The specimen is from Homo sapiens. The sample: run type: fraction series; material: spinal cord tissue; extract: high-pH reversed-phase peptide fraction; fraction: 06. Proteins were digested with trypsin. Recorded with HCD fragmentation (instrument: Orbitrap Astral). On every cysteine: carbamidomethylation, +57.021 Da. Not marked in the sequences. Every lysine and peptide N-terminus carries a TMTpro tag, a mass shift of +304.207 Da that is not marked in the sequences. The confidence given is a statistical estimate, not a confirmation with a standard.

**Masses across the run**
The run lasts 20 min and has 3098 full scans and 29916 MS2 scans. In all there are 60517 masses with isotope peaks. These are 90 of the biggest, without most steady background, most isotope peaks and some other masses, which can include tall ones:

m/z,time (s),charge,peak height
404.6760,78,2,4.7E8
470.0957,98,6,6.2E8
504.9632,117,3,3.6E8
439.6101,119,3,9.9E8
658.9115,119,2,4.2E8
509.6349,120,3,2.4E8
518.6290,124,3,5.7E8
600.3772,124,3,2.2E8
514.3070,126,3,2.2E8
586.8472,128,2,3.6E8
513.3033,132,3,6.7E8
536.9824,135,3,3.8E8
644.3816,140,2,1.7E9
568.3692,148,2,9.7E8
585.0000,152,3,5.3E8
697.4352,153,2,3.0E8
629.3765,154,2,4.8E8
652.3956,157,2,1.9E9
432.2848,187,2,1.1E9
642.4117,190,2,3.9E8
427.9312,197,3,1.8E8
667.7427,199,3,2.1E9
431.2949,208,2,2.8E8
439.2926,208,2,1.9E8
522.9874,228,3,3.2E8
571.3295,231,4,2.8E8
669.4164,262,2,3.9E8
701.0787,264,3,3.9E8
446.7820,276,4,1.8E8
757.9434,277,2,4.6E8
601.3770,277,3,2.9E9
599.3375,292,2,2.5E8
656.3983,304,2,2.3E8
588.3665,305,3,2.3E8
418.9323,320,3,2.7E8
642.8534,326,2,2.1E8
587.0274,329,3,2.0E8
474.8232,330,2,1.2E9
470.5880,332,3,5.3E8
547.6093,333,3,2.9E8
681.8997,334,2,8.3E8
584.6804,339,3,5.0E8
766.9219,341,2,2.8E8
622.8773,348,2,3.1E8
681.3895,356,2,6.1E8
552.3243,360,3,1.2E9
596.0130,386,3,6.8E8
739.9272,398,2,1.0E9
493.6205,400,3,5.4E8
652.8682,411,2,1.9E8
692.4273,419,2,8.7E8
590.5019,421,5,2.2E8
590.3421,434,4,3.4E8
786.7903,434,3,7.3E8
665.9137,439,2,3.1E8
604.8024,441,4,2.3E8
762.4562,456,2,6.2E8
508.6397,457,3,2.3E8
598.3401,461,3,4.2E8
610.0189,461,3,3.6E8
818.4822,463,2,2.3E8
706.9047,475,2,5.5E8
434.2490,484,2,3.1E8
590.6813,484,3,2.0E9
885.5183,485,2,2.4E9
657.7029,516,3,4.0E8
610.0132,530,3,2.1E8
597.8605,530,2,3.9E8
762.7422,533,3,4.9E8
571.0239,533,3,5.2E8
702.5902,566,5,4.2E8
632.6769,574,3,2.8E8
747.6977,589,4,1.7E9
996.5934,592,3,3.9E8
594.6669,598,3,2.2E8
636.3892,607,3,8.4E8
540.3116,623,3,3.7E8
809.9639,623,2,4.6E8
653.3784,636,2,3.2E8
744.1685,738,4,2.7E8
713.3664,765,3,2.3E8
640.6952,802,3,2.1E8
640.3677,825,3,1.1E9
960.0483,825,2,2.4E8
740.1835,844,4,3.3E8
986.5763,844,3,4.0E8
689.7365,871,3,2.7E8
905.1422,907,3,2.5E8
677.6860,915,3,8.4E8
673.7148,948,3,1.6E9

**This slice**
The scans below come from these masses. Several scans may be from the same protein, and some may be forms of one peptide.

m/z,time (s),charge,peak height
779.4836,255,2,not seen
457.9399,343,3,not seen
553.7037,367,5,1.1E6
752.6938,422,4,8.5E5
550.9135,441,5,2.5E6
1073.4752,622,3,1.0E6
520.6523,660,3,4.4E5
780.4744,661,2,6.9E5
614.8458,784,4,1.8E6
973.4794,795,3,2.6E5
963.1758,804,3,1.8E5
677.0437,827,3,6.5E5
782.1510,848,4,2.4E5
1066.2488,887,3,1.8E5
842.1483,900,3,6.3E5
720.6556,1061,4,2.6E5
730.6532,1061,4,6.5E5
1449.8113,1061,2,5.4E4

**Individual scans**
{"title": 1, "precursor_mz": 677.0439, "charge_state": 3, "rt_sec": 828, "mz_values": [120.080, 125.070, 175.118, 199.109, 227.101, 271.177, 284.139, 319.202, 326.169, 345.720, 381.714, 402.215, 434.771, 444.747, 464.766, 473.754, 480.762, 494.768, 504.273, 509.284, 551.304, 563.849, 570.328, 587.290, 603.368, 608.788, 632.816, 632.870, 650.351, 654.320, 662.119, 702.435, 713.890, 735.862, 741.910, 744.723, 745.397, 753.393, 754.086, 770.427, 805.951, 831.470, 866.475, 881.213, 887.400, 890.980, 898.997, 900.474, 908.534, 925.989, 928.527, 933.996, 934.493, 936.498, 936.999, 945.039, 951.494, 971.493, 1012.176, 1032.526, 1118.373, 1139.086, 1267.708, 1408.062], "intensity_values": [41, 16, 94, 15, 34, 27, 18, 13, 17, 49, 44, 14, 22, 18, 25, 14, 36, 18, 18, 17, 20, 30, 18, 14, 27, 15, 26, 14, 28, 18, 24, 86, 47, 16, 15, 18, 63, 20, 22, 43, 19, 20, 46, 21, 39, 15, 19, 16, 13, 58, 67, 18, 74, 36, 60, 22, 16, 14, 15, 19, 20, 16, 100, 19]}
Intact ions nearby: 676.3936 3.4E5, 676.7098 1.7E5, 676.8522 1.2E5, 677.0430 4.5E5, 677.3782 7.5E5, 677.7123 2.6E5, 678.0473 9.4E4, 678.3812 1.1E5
Peptide matches:
  WRDPELPEVLAMLR [99%]
From: Splicing regulator ARVCF (ARVCF, O00192)
Fragment matches: y1 (175.118), y2-NH3 (271.177), internal PEV (326.169), b3 2+ (381.714), y3-NH3 (402.215), y8 2+ (464.766), b5 2+ (494.768), b6 2+ (551.304), y5 (603.368), y6 (702.435), b9 2+ (713.890), b3-NH3 (745.397), b10 2+ (770.427), b11 2+ (805.951), y7 (831.470), y8 (928.527), b5-NH3 (971.493), y11 (1267.708)

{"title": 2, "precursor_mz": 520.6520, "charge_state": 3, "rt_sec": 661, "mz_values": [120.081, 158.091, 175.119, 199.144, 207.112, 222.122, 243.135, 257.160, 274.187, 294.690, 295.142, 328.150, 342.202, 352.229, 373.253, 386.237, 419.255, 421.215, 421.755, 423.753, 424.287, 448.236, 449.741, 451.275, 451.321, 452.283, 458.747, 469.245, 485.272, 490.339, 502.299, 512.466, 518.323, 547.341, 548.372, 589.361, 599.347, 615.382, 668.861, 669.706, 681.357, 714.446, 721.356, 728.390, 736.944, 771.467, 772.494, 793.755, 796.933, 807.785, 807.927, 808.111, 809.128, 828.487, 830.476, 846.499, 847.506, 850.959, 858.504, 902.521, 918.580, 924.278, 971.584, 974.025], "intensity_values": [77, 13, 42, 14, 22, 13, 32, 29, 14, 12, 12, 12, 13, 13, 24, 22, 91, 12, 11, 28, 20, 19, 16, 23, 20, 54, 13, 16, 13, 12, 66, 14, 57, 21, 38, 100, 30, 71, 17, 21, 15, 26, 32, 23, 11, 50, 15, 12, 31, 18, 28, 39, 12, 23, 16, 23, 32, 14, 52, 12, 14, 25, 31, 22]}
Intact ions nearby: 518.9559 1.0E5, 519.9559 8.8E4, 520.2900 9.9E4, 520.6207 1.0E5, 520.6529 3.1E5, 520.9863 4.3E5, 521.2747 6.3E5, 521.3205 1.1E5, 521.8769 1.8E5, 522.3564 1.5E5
Peptide matches:
  NVALSGVLEVVR [99%]
From: E3 ubiquitin-protein ligase TRIM65 (TRIM65, Q6PJ69)
Fragment matches: y1-NH3 (158.091), y1 (175.119), internal VV (199.144), internal LE (243.135), y2-NH3 (257.160), y2 (274.187), internal VLE (342.202), y3 (373.253), y7 2+ (386.237), b1 (419.255), y4-NH3 (485.272), y4 (502.299), b2 (518.323), b3 (589.361), y5 (615.382), y6 (714.446), y7 (771.467), b6-H2O (828.487), b6 (846.499), y8 (858.504), y9 (971.584)

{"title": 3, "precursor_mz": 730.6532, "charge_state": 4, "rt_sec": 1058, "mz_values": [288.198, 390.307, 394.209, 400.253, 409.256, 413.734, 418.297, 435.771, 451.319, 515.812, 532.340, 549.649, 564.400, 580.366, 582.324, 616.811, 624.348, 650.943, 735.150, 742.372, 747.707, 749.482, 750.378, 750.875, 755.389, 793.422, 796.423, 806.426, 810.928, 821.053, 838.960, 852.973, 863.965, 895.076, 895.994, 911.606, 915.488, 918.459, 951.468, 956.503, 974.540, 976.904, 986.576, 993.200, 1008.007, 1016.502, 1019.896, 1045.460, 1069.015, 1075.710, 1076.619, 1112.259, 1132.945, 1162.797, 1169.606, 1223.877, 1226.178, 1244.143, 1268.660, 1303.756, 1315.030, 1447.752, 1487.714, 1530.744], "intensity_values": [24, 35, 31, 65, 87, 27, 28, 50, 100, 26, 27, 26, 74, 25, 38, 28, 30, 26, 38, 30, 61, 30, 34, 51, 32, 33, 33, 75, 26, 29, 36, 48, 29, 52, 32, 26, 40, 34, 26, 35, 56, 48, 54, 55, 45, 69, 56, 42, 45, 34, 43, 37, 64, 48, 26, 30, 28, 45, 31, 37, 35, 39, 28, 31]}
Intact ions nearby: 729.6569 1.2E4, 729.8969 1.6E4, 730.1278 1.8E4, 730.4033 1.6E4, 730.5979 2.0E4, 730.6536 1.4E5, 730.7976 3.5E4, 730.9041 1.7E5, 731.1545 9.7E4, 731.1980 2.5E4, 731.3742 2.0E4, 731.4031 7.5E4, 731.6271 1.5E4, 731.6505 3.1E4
Peptide matches: unknown

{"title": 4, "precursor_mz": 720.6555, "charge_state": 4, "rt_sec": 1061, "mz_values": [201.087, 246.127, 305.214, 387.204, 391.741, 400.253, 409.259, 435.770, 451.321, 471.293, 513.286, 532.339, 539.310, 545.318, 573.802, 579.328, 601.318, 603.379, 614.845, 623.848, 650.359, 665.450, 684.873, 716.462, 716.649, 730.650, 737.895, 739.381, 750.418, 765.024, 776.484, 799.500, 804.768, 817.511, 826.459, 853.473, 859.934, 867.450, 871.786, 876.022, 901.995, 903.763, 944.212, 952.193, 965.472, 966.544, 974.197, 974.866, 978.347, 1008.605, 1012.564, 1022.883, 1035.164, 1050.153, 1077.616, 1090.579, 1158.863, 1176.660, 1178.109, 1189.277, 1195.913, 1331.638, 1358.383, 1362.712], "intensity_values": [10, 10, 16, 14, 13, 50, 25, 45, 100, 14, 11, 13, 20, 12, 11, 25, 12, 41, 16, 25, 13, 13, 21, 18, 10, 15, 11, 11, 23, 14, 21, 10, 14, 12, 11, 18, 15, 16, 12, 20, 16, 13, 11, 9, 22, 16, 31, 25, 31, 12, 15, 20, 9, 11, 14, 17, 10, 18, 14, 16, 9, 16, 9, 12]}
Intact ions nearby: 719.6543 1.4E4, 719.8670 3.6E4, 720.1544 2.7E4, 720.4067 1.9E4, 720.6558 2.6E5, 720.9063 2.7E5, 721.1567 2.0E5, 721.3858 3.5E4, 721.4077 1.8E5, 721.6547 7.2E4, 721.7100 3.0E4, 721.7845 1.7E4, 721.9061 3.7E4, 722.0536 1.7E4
Peptide matches:
  INALTAASEAACLIVS[Dehydrated]VDETIK [10%]
  INALT[Dehydrated]AASEAACLIVSVDETIK [10%]
  INALTAASEAACLIVSVDE[Dehydrated]TIK [5%]
  INALTAAS[Dehydrated]EAACLIVSVDETIK [5%]
From: T-complex protein 1 subunit eta (CCT7, Q99832), if the peptide is right
Fragment matches (first sequence): whole tag (305.214), internal CLI (387.204), y1 (451.321), b2 (532.339), y7 2+ (539.310), b3 (603.379), y3 (665.450), b4 (716.462), y4-H2O (776.484), b5-H2O (799.500), b5 (817.511), y6 (1008.605), y7 (1077.616), y8 (1176.660)

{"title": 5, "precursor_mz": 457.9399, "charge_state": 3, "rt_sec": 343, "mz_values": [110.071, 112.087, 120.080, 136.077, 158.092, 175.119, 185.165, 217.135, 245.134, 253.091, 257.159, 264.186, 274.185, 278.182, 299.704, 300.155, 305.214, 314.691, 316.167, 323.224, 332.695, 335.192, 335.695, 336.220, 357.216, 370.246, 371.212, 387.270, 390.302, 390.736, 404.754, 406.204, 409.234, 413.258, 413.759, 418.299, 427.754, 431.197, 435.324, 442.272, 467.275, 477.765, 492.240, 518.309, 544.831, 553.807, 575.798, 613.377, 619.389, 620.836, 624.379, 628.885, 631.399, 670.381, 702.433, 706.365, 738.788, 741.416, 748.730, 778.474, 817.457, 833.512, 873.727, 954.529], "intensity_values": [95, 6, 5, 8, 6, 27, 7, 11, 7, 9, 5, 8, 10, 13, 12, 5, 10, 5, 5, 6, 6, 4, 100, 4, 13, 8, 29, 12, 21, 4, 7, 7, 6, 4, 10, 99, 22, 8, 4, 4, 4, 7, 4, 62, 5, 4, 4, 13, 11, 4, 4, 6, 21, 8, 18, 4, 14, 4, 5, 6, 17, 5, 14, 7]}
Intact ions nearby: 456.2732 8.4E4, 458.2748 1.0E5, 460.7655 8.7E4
Peptide matches:
  LHDAIMIVR [99%]
From: T-complex protein 1 subunit eta (CCT7, Q99832)
Fragment matches: Imm-H (110.071), Imm-R-NH3 (112.087), y1-NH3 (158.092), y1 (175.119), internal HD (253.091), y2-NH3 (257.159), y2 (274.185), b2 2+ (278.182), internal DAI (300.155), whole tag (305.214), internal AIM (316.167), b3 2+ (335.695), y3-NH3 (370.246), b4 2+ (371.212), y3 (387.270), a1 (390.302), y7 2+ (409.234), b1 (418.299), b5 2+ (427.754), internal DAIM (431.197), y8 2+ (477.765), y4 (518.309), y5 (631.399), b3 (670.381), y6 (702.433), b4 (741.416), y7 (817.457), y8 (954.529)

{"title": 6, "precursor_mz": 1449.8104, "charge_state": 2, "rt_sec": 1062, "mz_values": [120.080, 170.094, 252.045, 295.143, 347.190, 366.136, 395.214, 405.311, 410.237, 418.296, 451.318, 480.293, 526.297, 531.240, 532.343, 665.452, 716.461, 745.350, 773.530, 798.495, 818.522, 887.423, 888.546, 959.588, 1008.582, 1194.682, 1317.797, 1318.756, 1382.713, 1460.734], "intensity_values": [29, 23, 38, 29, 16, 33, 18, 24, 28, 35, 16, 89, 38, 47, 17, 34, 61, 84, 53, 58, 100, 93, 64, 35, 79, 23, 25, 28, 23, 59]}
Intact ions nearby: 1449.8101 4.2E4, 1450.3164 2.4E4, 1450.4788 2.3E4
Peptide matches:
  INALTAASEAACLIVSVDETIK with an M+1 precursor [90%]
From: T-complex protein 1 subunit eta (CCT7, Q99832)
Fragment matches: b1 (418.296), y1 (451.318), b2 (532.343), y3 (665.452), b4 (716.461), b6 (888.546), b7 (959.588), y6 (1008.582), y8 (1194.682), b12-NH3 (1460.734)

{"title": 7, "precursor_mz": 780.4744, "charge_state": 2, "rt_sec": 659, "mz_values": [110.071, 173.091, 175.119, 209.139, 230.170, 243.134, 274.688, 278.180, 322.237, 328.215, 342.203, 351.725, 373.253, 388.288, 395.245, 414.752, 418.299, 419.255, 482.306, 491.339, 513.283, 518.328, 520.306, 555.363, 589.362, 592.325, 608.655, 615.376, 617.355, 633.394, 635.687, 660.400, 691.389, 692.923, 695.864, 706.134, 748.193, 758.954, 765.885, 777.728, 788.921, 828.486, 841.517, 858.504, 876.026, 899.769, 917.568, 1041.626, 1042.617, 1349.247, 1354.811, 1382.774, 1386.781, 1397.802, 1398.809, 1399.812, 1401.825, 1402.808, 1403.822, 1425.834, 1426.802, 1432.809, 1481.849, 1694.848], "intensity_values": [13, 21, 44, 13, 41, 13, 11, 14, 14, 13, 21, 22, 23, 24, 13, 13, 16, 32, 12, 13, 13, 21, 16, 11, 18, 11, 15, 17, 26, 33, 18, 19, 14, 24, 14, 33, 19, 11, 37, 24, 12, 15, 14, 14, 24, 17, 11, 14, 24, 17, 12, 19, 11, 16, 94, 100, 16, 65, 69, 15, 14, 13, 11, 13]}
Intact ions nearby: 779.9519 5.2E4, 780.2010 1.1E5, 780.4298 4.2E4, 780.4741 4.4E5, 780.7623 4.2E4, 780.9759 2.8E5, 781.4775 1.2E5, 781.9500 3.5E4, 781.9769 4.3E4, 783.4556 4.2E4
The same neutral mass as scan 2, in a different charge state and at about the same time. The peaks in common include scan 2's b1, b2, b3, y1, y3, y5 and y8.
Peptide matches:
  NVALSGVLEVVR [99%]
From: E3 ubiquitin-protein ligase TRIM65 (TRIM65, Q6PJ69)
Fragment matches: y1 (175.119), y3 (373.253), b1 (419.255), b2 (518.328), b3 (589.362), y5 (615.376), b6-H2O (828.486), y8 (858.504), b8-NH3 (1041.626), y10 (1042.617)

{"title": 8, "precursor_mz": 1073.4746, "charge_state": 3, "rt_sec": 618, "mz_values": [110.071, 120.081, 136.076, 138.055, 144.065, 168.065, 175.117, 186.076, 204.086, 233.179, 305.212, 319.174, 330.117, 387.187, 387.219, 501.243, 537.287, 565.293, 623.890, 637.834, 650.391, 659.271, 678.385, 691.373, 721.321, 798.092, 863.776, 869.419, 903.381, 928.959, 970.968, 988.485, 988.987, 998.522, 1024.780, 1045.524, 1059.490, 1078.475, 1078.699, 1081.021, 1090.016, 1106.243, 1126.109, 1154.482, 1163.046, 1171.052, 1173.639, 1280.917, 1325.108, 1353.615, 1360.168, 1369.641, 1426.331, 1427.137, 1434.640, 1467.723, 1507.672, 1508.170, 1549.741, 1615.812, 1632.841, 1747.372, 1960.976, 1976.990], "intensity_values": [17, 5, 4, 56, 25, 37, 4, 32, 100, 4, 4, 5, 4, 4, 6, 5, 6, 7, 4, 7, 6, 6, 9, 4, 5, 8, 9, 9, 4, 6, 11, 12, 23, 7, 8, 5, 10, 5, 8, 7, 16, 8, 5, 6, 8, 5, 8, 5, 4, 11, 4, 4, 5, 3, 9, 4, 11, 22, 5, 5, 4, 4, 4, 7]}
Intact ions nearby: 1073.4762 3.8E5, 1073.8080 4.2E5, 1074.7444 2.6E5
Peptide matches: unidentified

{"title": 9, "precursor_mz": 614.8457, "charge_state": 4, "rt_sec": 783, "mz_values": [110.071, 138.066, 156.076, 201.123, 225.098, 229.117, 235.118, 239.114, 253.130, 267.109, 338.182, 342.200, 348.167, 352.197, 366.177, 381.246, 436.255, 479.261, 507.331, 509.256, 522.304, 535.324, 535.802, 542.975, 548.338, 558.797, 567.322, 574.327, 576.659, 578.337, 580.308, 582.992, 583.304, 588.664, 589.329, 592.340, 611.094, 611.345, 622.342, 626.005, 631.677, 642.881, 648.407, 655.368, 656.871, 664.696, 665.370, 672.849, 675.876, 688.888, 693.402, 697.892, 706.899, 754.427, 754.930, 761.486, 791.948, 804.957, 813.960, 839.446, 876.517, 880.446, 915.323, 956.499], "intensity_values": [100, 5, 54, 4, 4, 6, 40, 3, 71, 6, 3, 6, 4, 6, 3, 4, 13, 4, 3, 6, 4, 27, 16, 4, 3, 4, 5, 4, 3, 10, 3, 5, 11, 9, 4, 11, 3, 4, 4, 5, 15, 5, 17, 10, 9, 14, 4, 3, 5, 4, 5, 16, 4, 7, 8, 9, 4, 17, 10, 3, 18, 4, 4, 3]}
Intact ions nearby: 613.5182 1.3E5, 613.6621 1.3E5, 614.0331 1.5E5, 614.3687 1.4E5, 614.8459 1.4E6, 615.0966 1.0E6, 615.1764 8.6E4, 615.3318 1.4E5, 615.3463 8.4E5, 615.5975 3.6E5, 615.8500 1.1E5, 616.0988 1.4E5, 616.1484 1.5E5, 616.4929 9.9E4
Peptide matches:
  MVIIDHGLQTLTHEVIVPH [99%]
From: Splicing regulator ARVCF (ARVCF, O00192)
Fragment matches: Imm-H (110.071), y1-H2O (138.066), y1 (156.076), internal ID-CO (201.123), internal ID (229.117), y2-H2O (235.118), internal TH (239.114), y2 (253.130), internal HE (267.109), internal IID (342.200), y3 (352.197), internal IDH (366.177), b1 (436.255), internal IIDH (479.261), a2 (507.331), b2 (535.324), b7 2+ (535.802), b13 3+ (588.664), b8 2+ (592.340), b14 3+ (631.677), b3 (648.407), b15 3+ (664.696), b10-H2O 2+ (697.892), b10 2+ (706.899), b11-H2O 2+ (754.427), b11-NH3 2+ (754.930), b4 (761.486), b12-H2O 2+ (804.957), b12 2+ (813.960), y15-H2O 2+ (839.446), b5 (876.517)

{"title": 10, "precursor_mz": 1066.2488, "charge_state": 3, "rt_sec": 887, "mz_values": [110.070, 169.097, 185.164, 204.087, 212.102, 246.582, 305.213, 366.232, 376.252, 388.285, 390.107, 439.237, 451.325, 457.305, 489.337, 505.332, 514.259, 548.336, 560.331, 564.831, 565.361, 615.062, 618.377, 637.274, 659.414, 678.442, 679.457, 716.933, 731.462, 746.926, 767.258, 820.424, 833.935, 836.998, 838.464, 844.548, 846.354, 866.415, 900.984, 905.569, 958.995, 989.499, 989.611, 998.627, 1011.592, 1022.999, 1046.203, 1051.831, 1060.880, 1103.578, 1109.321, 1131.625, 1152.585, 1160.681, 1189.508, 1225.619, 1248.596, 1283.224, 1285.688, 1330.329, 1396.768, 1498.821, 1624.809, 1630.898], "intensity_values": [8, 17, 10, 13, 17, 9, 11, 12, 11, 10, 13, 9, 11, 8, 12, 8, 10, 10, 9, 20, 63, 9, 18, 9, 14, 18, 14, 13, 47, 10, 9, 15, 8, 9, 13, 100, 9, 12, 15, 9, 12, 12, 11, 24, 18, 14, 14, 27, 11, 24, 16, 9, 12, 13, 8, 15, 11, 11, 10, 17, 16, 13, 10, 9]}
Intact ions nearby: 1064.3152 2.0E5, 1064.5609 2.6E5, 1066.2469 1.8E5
Peptide matches:
  ALEIIPRQLCDN[Deamidated]AGFDATNILNK with an M+1 precursor [60%]
  ALEIIPRQ[Deamidated]LCDNAGFDATNILNK with an M+1 precursor [25%]
From: T-complex protein 1 subunit eta (CCT7, Q99832)
Fragment matches (first sequence): whole tag (305.213), b1 (376.252), y1 (451.325), b2 (489.337), y2-NH3 (548.336), y2 (565.361), b3 (618.377), y3 (678.442), b4 (731.462), b5 (844.548), y5 (905.569), y6-NH3 (989.611), y10 (1396.768)

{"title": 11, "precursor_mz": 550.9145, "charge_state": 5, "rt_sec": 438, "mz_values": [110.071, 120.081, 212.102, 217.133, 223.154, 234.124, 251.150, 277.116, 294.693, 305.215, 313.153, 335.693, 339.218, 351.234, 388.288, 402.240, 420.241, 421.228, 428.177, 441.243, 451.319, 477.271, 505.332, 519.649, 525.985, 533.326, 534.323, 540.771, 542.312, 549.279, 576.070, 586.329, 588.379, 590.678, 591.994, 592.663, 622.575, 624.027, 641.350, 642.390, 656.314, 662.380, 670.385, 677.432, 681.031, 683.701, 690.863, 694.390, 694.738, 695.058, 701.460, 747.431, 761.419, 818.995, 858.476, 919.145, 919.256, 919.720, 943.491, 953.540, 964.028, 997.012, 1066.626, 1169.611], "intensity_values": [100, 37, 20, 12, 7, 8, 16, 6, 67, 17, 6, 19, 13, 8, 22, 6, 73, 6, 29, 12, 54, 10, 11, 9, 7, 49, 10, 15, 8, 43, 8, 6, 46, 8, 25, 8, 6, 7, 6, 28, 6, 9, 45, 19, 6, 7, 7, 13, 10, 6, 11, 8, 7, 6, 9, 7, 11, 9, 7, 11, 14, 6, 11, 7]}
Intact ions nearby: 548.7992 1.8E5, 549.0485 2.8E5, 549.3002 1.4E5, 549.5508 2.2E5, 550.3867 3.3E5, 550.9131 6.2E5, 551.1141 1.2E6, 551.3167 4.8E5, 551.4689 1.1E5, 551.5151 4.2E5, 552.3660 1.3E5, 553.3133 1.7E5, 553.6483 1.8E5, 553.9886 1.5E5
Peptide matches:
  DLHPNTDPFKFEIHK [99%]
From: Cadherin-13 (CDH13, P55290)
Fragment matches: Imm-H (110.071), Imm-F (120.081), internal PN (212.102), internal LH-CO (223.154), internal LH (251.150), internal FE (277.116), y2 2+ (294.693), whole tag (305.215), internal PNT (313.153), b3 2+ (335.693), y3 2+ (351.234), b1 (420.241), internal PNTD (428.177), b5 2+ (441.243), y1 (451.319), a2 (505.332), y7 3+ (519.649), b2 (533.326), b7-NH3 2+ (540.771), b7 2+ (549.279), y2 (588.379), b10 3+ (591.994), y10 3+ (624.027), a3 (642.390), b3 (670.385), internal PFK (677.432), y12 3+ (694.390), y3 (701.460), y8-NH3 2+ (818.995), internal PFKFE (953.540), internal PFKFEI (1066.626)

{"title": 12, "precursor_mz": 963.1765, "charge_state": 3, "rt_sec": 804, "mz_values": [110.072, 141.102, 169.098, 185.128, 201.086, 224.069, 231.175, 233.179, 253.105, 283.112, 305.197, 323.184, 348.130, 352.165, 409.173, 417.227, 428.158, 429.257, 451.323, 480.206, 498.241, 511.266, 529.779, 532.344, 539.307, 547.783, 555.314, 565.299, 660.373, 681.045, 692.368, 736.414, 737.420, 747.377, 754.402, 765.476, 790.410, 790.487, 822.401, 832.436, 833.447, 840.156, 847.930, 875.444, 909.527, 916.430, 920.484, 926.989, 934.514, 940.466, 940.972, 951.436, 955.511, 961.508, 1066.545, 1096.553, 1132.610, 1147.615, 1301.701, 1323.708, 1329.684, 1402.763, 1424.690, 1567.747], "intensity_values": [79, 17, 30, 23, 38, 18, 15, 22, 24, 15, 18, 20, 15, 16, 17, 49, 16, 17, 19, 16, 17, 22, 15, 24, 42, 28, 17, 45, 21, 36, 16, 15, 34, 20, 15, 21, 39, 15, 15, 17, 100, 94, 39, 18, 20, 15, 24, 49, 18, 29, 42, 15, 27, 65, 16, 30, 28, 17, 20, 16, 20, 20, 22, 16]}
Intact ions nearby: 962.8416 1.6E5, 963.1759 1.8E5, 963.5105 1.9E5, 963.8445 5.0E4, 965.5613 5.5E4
Peptide matches:
  INWDQPAEAIHN[Deamidated]WIRGNDK with an M+1 precursor [60%]
From: Cytosolic 10-formyltetrahydrofolate dehydrogenase (ALDH1L1, O75891), if the peptide is right
Fragment matches: Imm-H (110.072), y1 (451.323), b2 (532.344), y4 (737.420), b11 2+ (790.410), b4 (833.447), b12 2+ (847.930), b13 2+ (940.972), b5 (961.508), b9 (1329.684)

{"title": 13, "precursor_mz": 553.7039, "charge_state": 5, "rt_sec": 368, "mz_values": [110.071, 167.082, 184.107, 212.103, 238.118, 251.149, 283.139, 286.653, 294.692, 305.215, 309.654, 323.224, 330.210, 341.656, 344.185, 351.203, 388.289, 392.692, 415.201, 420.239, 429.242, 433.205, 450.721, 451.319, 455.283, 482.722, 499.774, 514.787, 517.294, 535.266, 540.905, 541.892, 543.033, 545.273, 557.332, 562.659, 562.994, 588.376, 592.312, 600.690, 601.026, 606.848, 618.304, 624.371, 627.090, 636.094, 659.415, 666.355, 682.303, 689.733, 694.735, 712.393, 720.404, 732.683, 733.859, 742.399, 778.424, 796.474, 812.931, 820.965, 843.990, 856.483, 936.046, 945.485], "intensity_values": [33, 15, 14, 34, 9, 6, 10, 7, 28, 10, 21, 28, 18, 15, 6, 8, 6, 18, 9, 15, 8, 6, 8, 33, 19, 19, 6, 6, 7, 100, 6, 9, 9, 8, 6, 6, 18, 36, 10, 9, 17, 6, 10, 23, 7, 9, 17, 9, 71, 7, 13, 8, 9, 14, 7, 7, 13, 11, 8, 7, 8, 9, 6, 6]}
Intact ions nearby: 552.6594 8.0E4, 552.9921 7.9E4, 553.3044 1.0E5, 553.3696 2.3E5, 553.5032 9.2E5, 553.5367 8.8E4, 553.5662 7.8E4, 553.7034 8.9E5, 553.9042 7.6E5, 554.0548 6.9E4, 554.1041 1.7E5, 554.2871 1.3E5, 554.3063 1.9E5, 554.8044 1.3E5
Peptide matches: not identified

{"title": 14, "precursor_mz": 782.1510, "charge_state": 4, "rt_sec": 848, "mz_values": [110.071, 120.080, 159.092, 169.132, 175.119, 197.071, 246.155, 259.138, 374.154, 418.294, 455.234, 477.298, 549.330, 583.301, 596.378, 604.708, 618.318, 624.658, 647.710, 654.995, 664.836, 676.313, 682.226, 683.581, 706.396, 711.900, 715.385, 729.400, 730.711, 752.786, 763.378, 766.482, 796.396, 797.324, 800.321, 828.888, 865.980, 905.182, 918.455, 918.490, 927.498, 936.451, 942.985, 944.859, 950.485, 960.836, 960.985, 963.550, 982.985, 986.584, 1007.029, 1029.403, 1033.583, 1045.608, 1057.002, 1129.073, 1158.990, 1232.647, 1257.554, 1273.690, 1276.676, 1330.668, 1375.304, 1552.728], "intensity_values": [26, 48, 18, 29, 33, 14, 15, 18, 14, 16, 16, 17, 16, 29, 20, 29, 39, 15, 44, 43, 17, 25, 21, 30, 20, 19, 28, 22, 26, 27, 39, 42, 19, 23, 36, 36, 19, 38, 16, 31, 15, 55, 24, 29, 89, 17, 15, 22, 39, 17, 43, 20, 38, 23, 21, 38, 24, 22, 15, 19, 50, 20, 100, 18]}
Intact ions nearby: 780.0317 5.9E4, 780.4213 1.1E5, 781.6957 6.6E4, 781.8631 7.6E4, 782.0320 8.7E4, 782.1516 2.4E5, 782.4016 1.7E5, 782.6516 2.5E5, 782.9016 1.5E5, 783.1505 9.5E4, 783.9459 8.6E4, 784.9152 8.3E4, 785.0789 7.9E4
Peptide matches:
  YDIM[Oxidation]HLRPM[Oxidation]GDLGQLLFLEWDAR [90%]
From: NADH dehydrogenase [ubiquinone] 1 alpha subcomplex subunit 9, mitochondrial (NDUFA9, Q16795)
Fragment matches: Imm-H (110.071), Imm-F (120.080), Imm-W (159.092), y1 (175.119), y2 (246.155), b2 (583.301), y5 (676.313), b16 3+ (730.711), b13 2+ (918.455), y7 (936.451), b7-NH3 (1232.647), y11-NH3 (1330.668)

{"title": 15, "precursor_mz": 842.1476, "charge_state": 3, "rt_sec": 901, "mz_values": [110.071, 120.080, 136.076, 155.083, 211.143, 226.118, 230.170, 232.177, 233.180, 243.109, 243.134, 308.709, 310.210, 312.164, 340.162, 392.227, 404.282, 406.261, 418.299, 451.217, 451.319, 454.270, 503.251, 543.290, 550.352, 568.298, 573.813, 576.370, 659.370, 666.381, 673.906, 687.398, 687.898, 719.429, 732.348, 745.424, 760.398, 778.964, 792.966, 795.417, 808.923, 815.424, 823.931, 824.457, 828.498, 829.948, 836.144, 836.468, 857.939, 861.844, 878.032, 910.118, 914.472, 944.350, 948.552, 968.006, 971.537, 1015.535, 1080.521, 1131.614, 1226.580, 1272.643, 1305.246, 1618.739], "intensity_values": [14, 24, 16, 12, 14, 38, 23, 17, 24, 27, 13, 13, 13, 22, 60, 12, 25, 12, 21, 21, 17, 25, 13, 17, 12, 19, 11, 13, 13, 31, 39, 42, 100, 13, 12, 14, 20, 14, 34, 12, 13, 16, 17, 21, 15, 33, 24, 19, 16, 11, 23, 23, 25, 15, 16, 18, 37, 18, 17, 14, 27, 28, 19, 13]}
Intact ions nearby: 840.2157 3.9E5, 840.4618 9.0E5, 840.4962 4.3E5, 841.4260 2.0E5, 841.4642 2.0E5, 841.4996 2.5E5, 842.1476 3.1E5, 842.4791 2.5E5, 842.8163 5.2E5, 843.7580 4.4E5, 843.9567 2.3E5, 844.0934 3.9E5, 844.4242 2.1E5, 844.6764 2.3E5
Peptide matches: unidentified

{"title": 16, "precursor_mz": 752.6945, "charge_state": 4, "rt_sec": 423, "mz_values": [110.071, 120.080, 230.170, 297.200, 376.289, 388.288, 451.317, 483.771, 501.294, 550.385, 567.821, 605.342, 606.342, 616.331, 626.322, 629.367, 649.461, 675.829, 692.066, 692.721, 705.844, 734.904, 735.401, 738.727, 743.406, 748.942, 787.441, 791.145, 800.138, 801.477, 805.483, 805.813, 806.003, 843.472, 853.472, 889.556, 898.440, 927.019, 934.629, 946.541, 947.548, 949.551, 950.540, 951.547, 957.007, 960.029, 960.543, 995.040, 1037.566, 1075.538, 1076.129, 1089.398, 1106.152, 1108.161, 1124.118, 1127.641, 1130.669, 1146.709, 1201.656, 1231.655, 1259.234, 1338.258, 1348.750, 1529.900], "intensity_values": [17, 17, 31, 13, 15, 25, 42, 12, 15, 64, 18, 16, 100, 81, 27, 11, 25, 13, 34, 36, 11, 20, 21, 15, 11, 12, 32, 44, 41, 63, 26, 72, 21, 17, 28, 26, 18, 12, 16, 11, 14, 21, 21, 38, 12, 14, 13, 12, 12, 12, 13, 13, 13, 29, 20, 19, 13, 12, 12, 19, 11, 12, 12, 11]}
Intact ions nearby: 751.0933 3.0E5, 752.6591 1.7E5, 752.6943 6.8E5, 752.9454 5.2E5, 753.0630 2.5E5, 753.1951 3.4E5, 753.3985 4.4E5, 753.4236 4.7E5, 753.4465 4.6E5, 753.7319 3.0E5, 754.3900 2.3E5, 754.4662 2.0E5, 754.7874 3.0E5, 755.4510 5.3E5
Peptide matches:
  VSDIRPGSDPTKPDATLVVK [90%]
From: Inter-alpha-trypsin inhibitor heavy chain H3 (ITIH3, Q06033)
Fragment matches: a1 (376.289), y1 (451.317), y2 (550.385), b3 (606.342), b9 2+ (616.331), y3 (649.461), b14 3+ (692.066), y17 3+ (801.477), y6 (934.629), b14 2+ (1037.566), y8 (1146.709), b9 (1231.655), y18 2+ (1259.234)

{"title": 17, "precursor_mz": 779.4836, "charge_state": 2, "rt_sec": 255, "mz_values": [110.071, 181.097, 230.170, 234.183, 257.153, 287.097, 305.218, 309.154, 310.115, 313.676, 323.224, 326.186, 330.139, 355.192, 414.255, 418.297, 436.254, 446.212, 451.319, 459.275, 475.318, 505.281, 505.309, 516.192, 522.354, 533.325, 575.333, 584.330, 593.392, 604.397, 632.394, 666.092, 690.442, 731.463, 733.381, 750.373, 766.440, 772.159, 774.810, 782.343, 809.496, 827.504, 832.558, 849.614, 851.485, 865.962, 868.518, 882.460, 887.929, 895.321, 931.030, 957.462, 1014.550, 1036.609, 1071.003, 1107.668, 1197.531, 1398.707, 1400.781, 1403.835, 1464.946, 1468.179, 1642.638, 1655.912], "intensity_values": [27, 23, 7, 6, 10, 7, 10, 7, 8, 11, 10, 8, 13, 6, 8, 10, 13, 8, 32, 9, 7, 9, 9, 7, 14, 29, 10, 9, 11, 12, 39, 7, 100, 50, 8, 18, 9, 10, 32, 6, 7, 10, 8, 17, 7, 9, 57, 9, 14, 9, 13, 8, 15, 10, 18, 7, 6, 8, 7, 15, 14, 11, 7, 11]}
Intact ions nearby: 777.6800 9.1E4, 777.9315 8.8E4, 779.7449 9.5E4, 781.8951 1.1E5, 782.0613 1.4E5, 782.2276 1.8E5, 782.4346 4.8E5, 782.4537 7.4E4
Peptide matches:
  LDVVHPAAK [99%]
From: T-complex protein 1 subunit eta (CCT7, Q99832)
Fragment matches: Imm-H (110.071), y5 2+ (414.255), b1 (418.297), y1 (451.319), y2 (522.354), b2 (533.325), y3 (593.392), a3 (604.397), b3 (632.394), y4 (690.442), b4 (731.463), y5 (827.504), b5 (868.518), b7 (1036.609)

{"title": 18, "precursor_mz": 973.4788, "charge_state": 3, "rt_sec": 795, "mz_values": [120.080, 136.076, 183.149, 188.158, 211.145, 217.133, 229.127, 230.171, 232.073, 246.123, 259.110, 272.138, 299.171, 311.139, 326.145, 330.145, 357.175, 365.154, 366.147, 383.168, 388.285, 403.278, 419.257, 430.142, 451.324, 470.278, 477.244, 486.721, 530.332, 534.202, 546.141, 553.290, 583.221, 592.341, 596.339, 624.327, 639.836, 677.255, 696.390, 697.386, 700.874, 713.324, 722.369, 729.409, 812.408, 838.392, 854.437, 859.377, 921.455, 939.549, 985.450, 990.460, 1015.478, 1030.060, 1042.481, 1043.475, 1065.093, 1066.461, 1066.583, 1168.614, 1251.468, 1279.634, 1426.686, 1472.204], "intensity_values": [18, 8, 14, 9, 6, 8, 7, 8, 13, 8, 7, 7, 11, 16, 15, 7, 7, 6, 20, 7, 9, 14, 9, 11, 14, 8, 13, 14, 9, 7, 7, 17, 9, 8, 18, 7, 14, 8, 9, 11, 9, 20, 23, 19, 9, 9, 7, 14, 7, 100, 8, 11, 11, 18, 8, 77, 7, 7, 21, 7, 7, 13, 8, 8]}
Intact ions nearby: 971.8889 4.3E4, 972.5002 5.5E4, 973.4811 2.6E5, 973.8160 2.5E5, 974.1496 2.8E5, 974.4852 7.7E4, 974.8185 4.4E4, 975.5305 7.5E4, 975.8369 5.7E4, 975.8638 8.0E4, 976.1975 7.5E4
Peptide matches:
  YQTDCAPNNGYFMIPLYDK [90%]
From: BOS complex subunit NOMO1 (NOMO1, Q15155) (or a close relative)
Fragment matches: Imm-F (120.080), Imm-Y (136.076), internal PNN (326.145), internal PNNG (383.168), y1 (451.324), y5 2+ (470.278), y7 2+ (592.341), b2 (596.339), b3 (697.386), y3 (729.409), b4 (812.408), y5 (939.549), b6 (1043.475)

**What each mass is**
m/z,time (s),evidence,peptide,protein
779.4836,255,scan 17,LDVVHPAAK,CCT7
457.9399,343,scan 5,LHDAIMIVR,CCT7
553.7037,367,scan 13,unlabelled,-
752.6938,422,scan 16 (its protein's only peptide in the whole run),VSDIRPGSDPTKPDATLVVK,ITIH3 (rests on one peptide)
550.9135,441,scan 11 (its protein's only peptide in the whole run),DLHPNTDPFKFEIHK,CDH13 (rests on one peptide)
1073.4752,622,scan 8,unlabelled,-
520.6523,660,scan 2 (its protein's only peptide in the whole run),NVALSGVLEVVR,TRIM65 (rests on one peptide)
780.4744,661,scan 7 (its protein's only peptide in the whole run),NVALSGVLEVVR,TRIM65 (rests on one peptide)
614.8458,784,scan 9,MVIIDHGLQTLTHEVIVPH,ARVCF
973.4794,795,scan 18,YQTDCAPNNGYFMIPLYDK,NOMO1 (or a close relative)
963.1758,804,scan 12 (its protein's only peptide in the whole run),INWDQPAEAIHN[Deamidated]WIRGNDK with an M+1 precursor (uncertain),"ALDH1L1, if the peptide is right (rests on one peptide)"
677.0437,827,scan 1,WRDPELPEVLAMLR,ARVCF
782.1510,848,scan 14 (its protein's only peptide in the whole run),YDIM[Oxidation]HLRPM[Oxidation]GDLGQLLFLEWDAR,NDUFA9 (rests on one peptide)
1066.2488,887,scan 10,ALEIIPRQLCDN[Deamidated]AGFDATNILNK with an M+1 precursor (uncertain),CCT7
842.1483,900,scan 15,unlabelled,-
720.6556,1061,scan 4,INALTAASEAACLIVS[Dehydrated]VDETIK (only a guess),"CCT7, if the peptide is right"
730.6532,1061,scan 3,unlabelled,-
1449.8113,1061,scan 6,INALTAASEAACLIVSVDETIK with an M+1 precursor,CCT7

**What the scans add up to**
- Scans 1 and 9: 2 peptides of Splicing regulator ARVCF (ARVCF, O00192). These scans cover residues 355-368 and 479-497 of its 962 residues.
- Scans 5, 6, 10 and 17: 4 peptides of T-complex protein 1 subunit eta (CCT7, Q99832). These scans cover residues 69-77, 389-397, 441-463 and 500-521 of its 543 residues. Scan 4 may belong here too.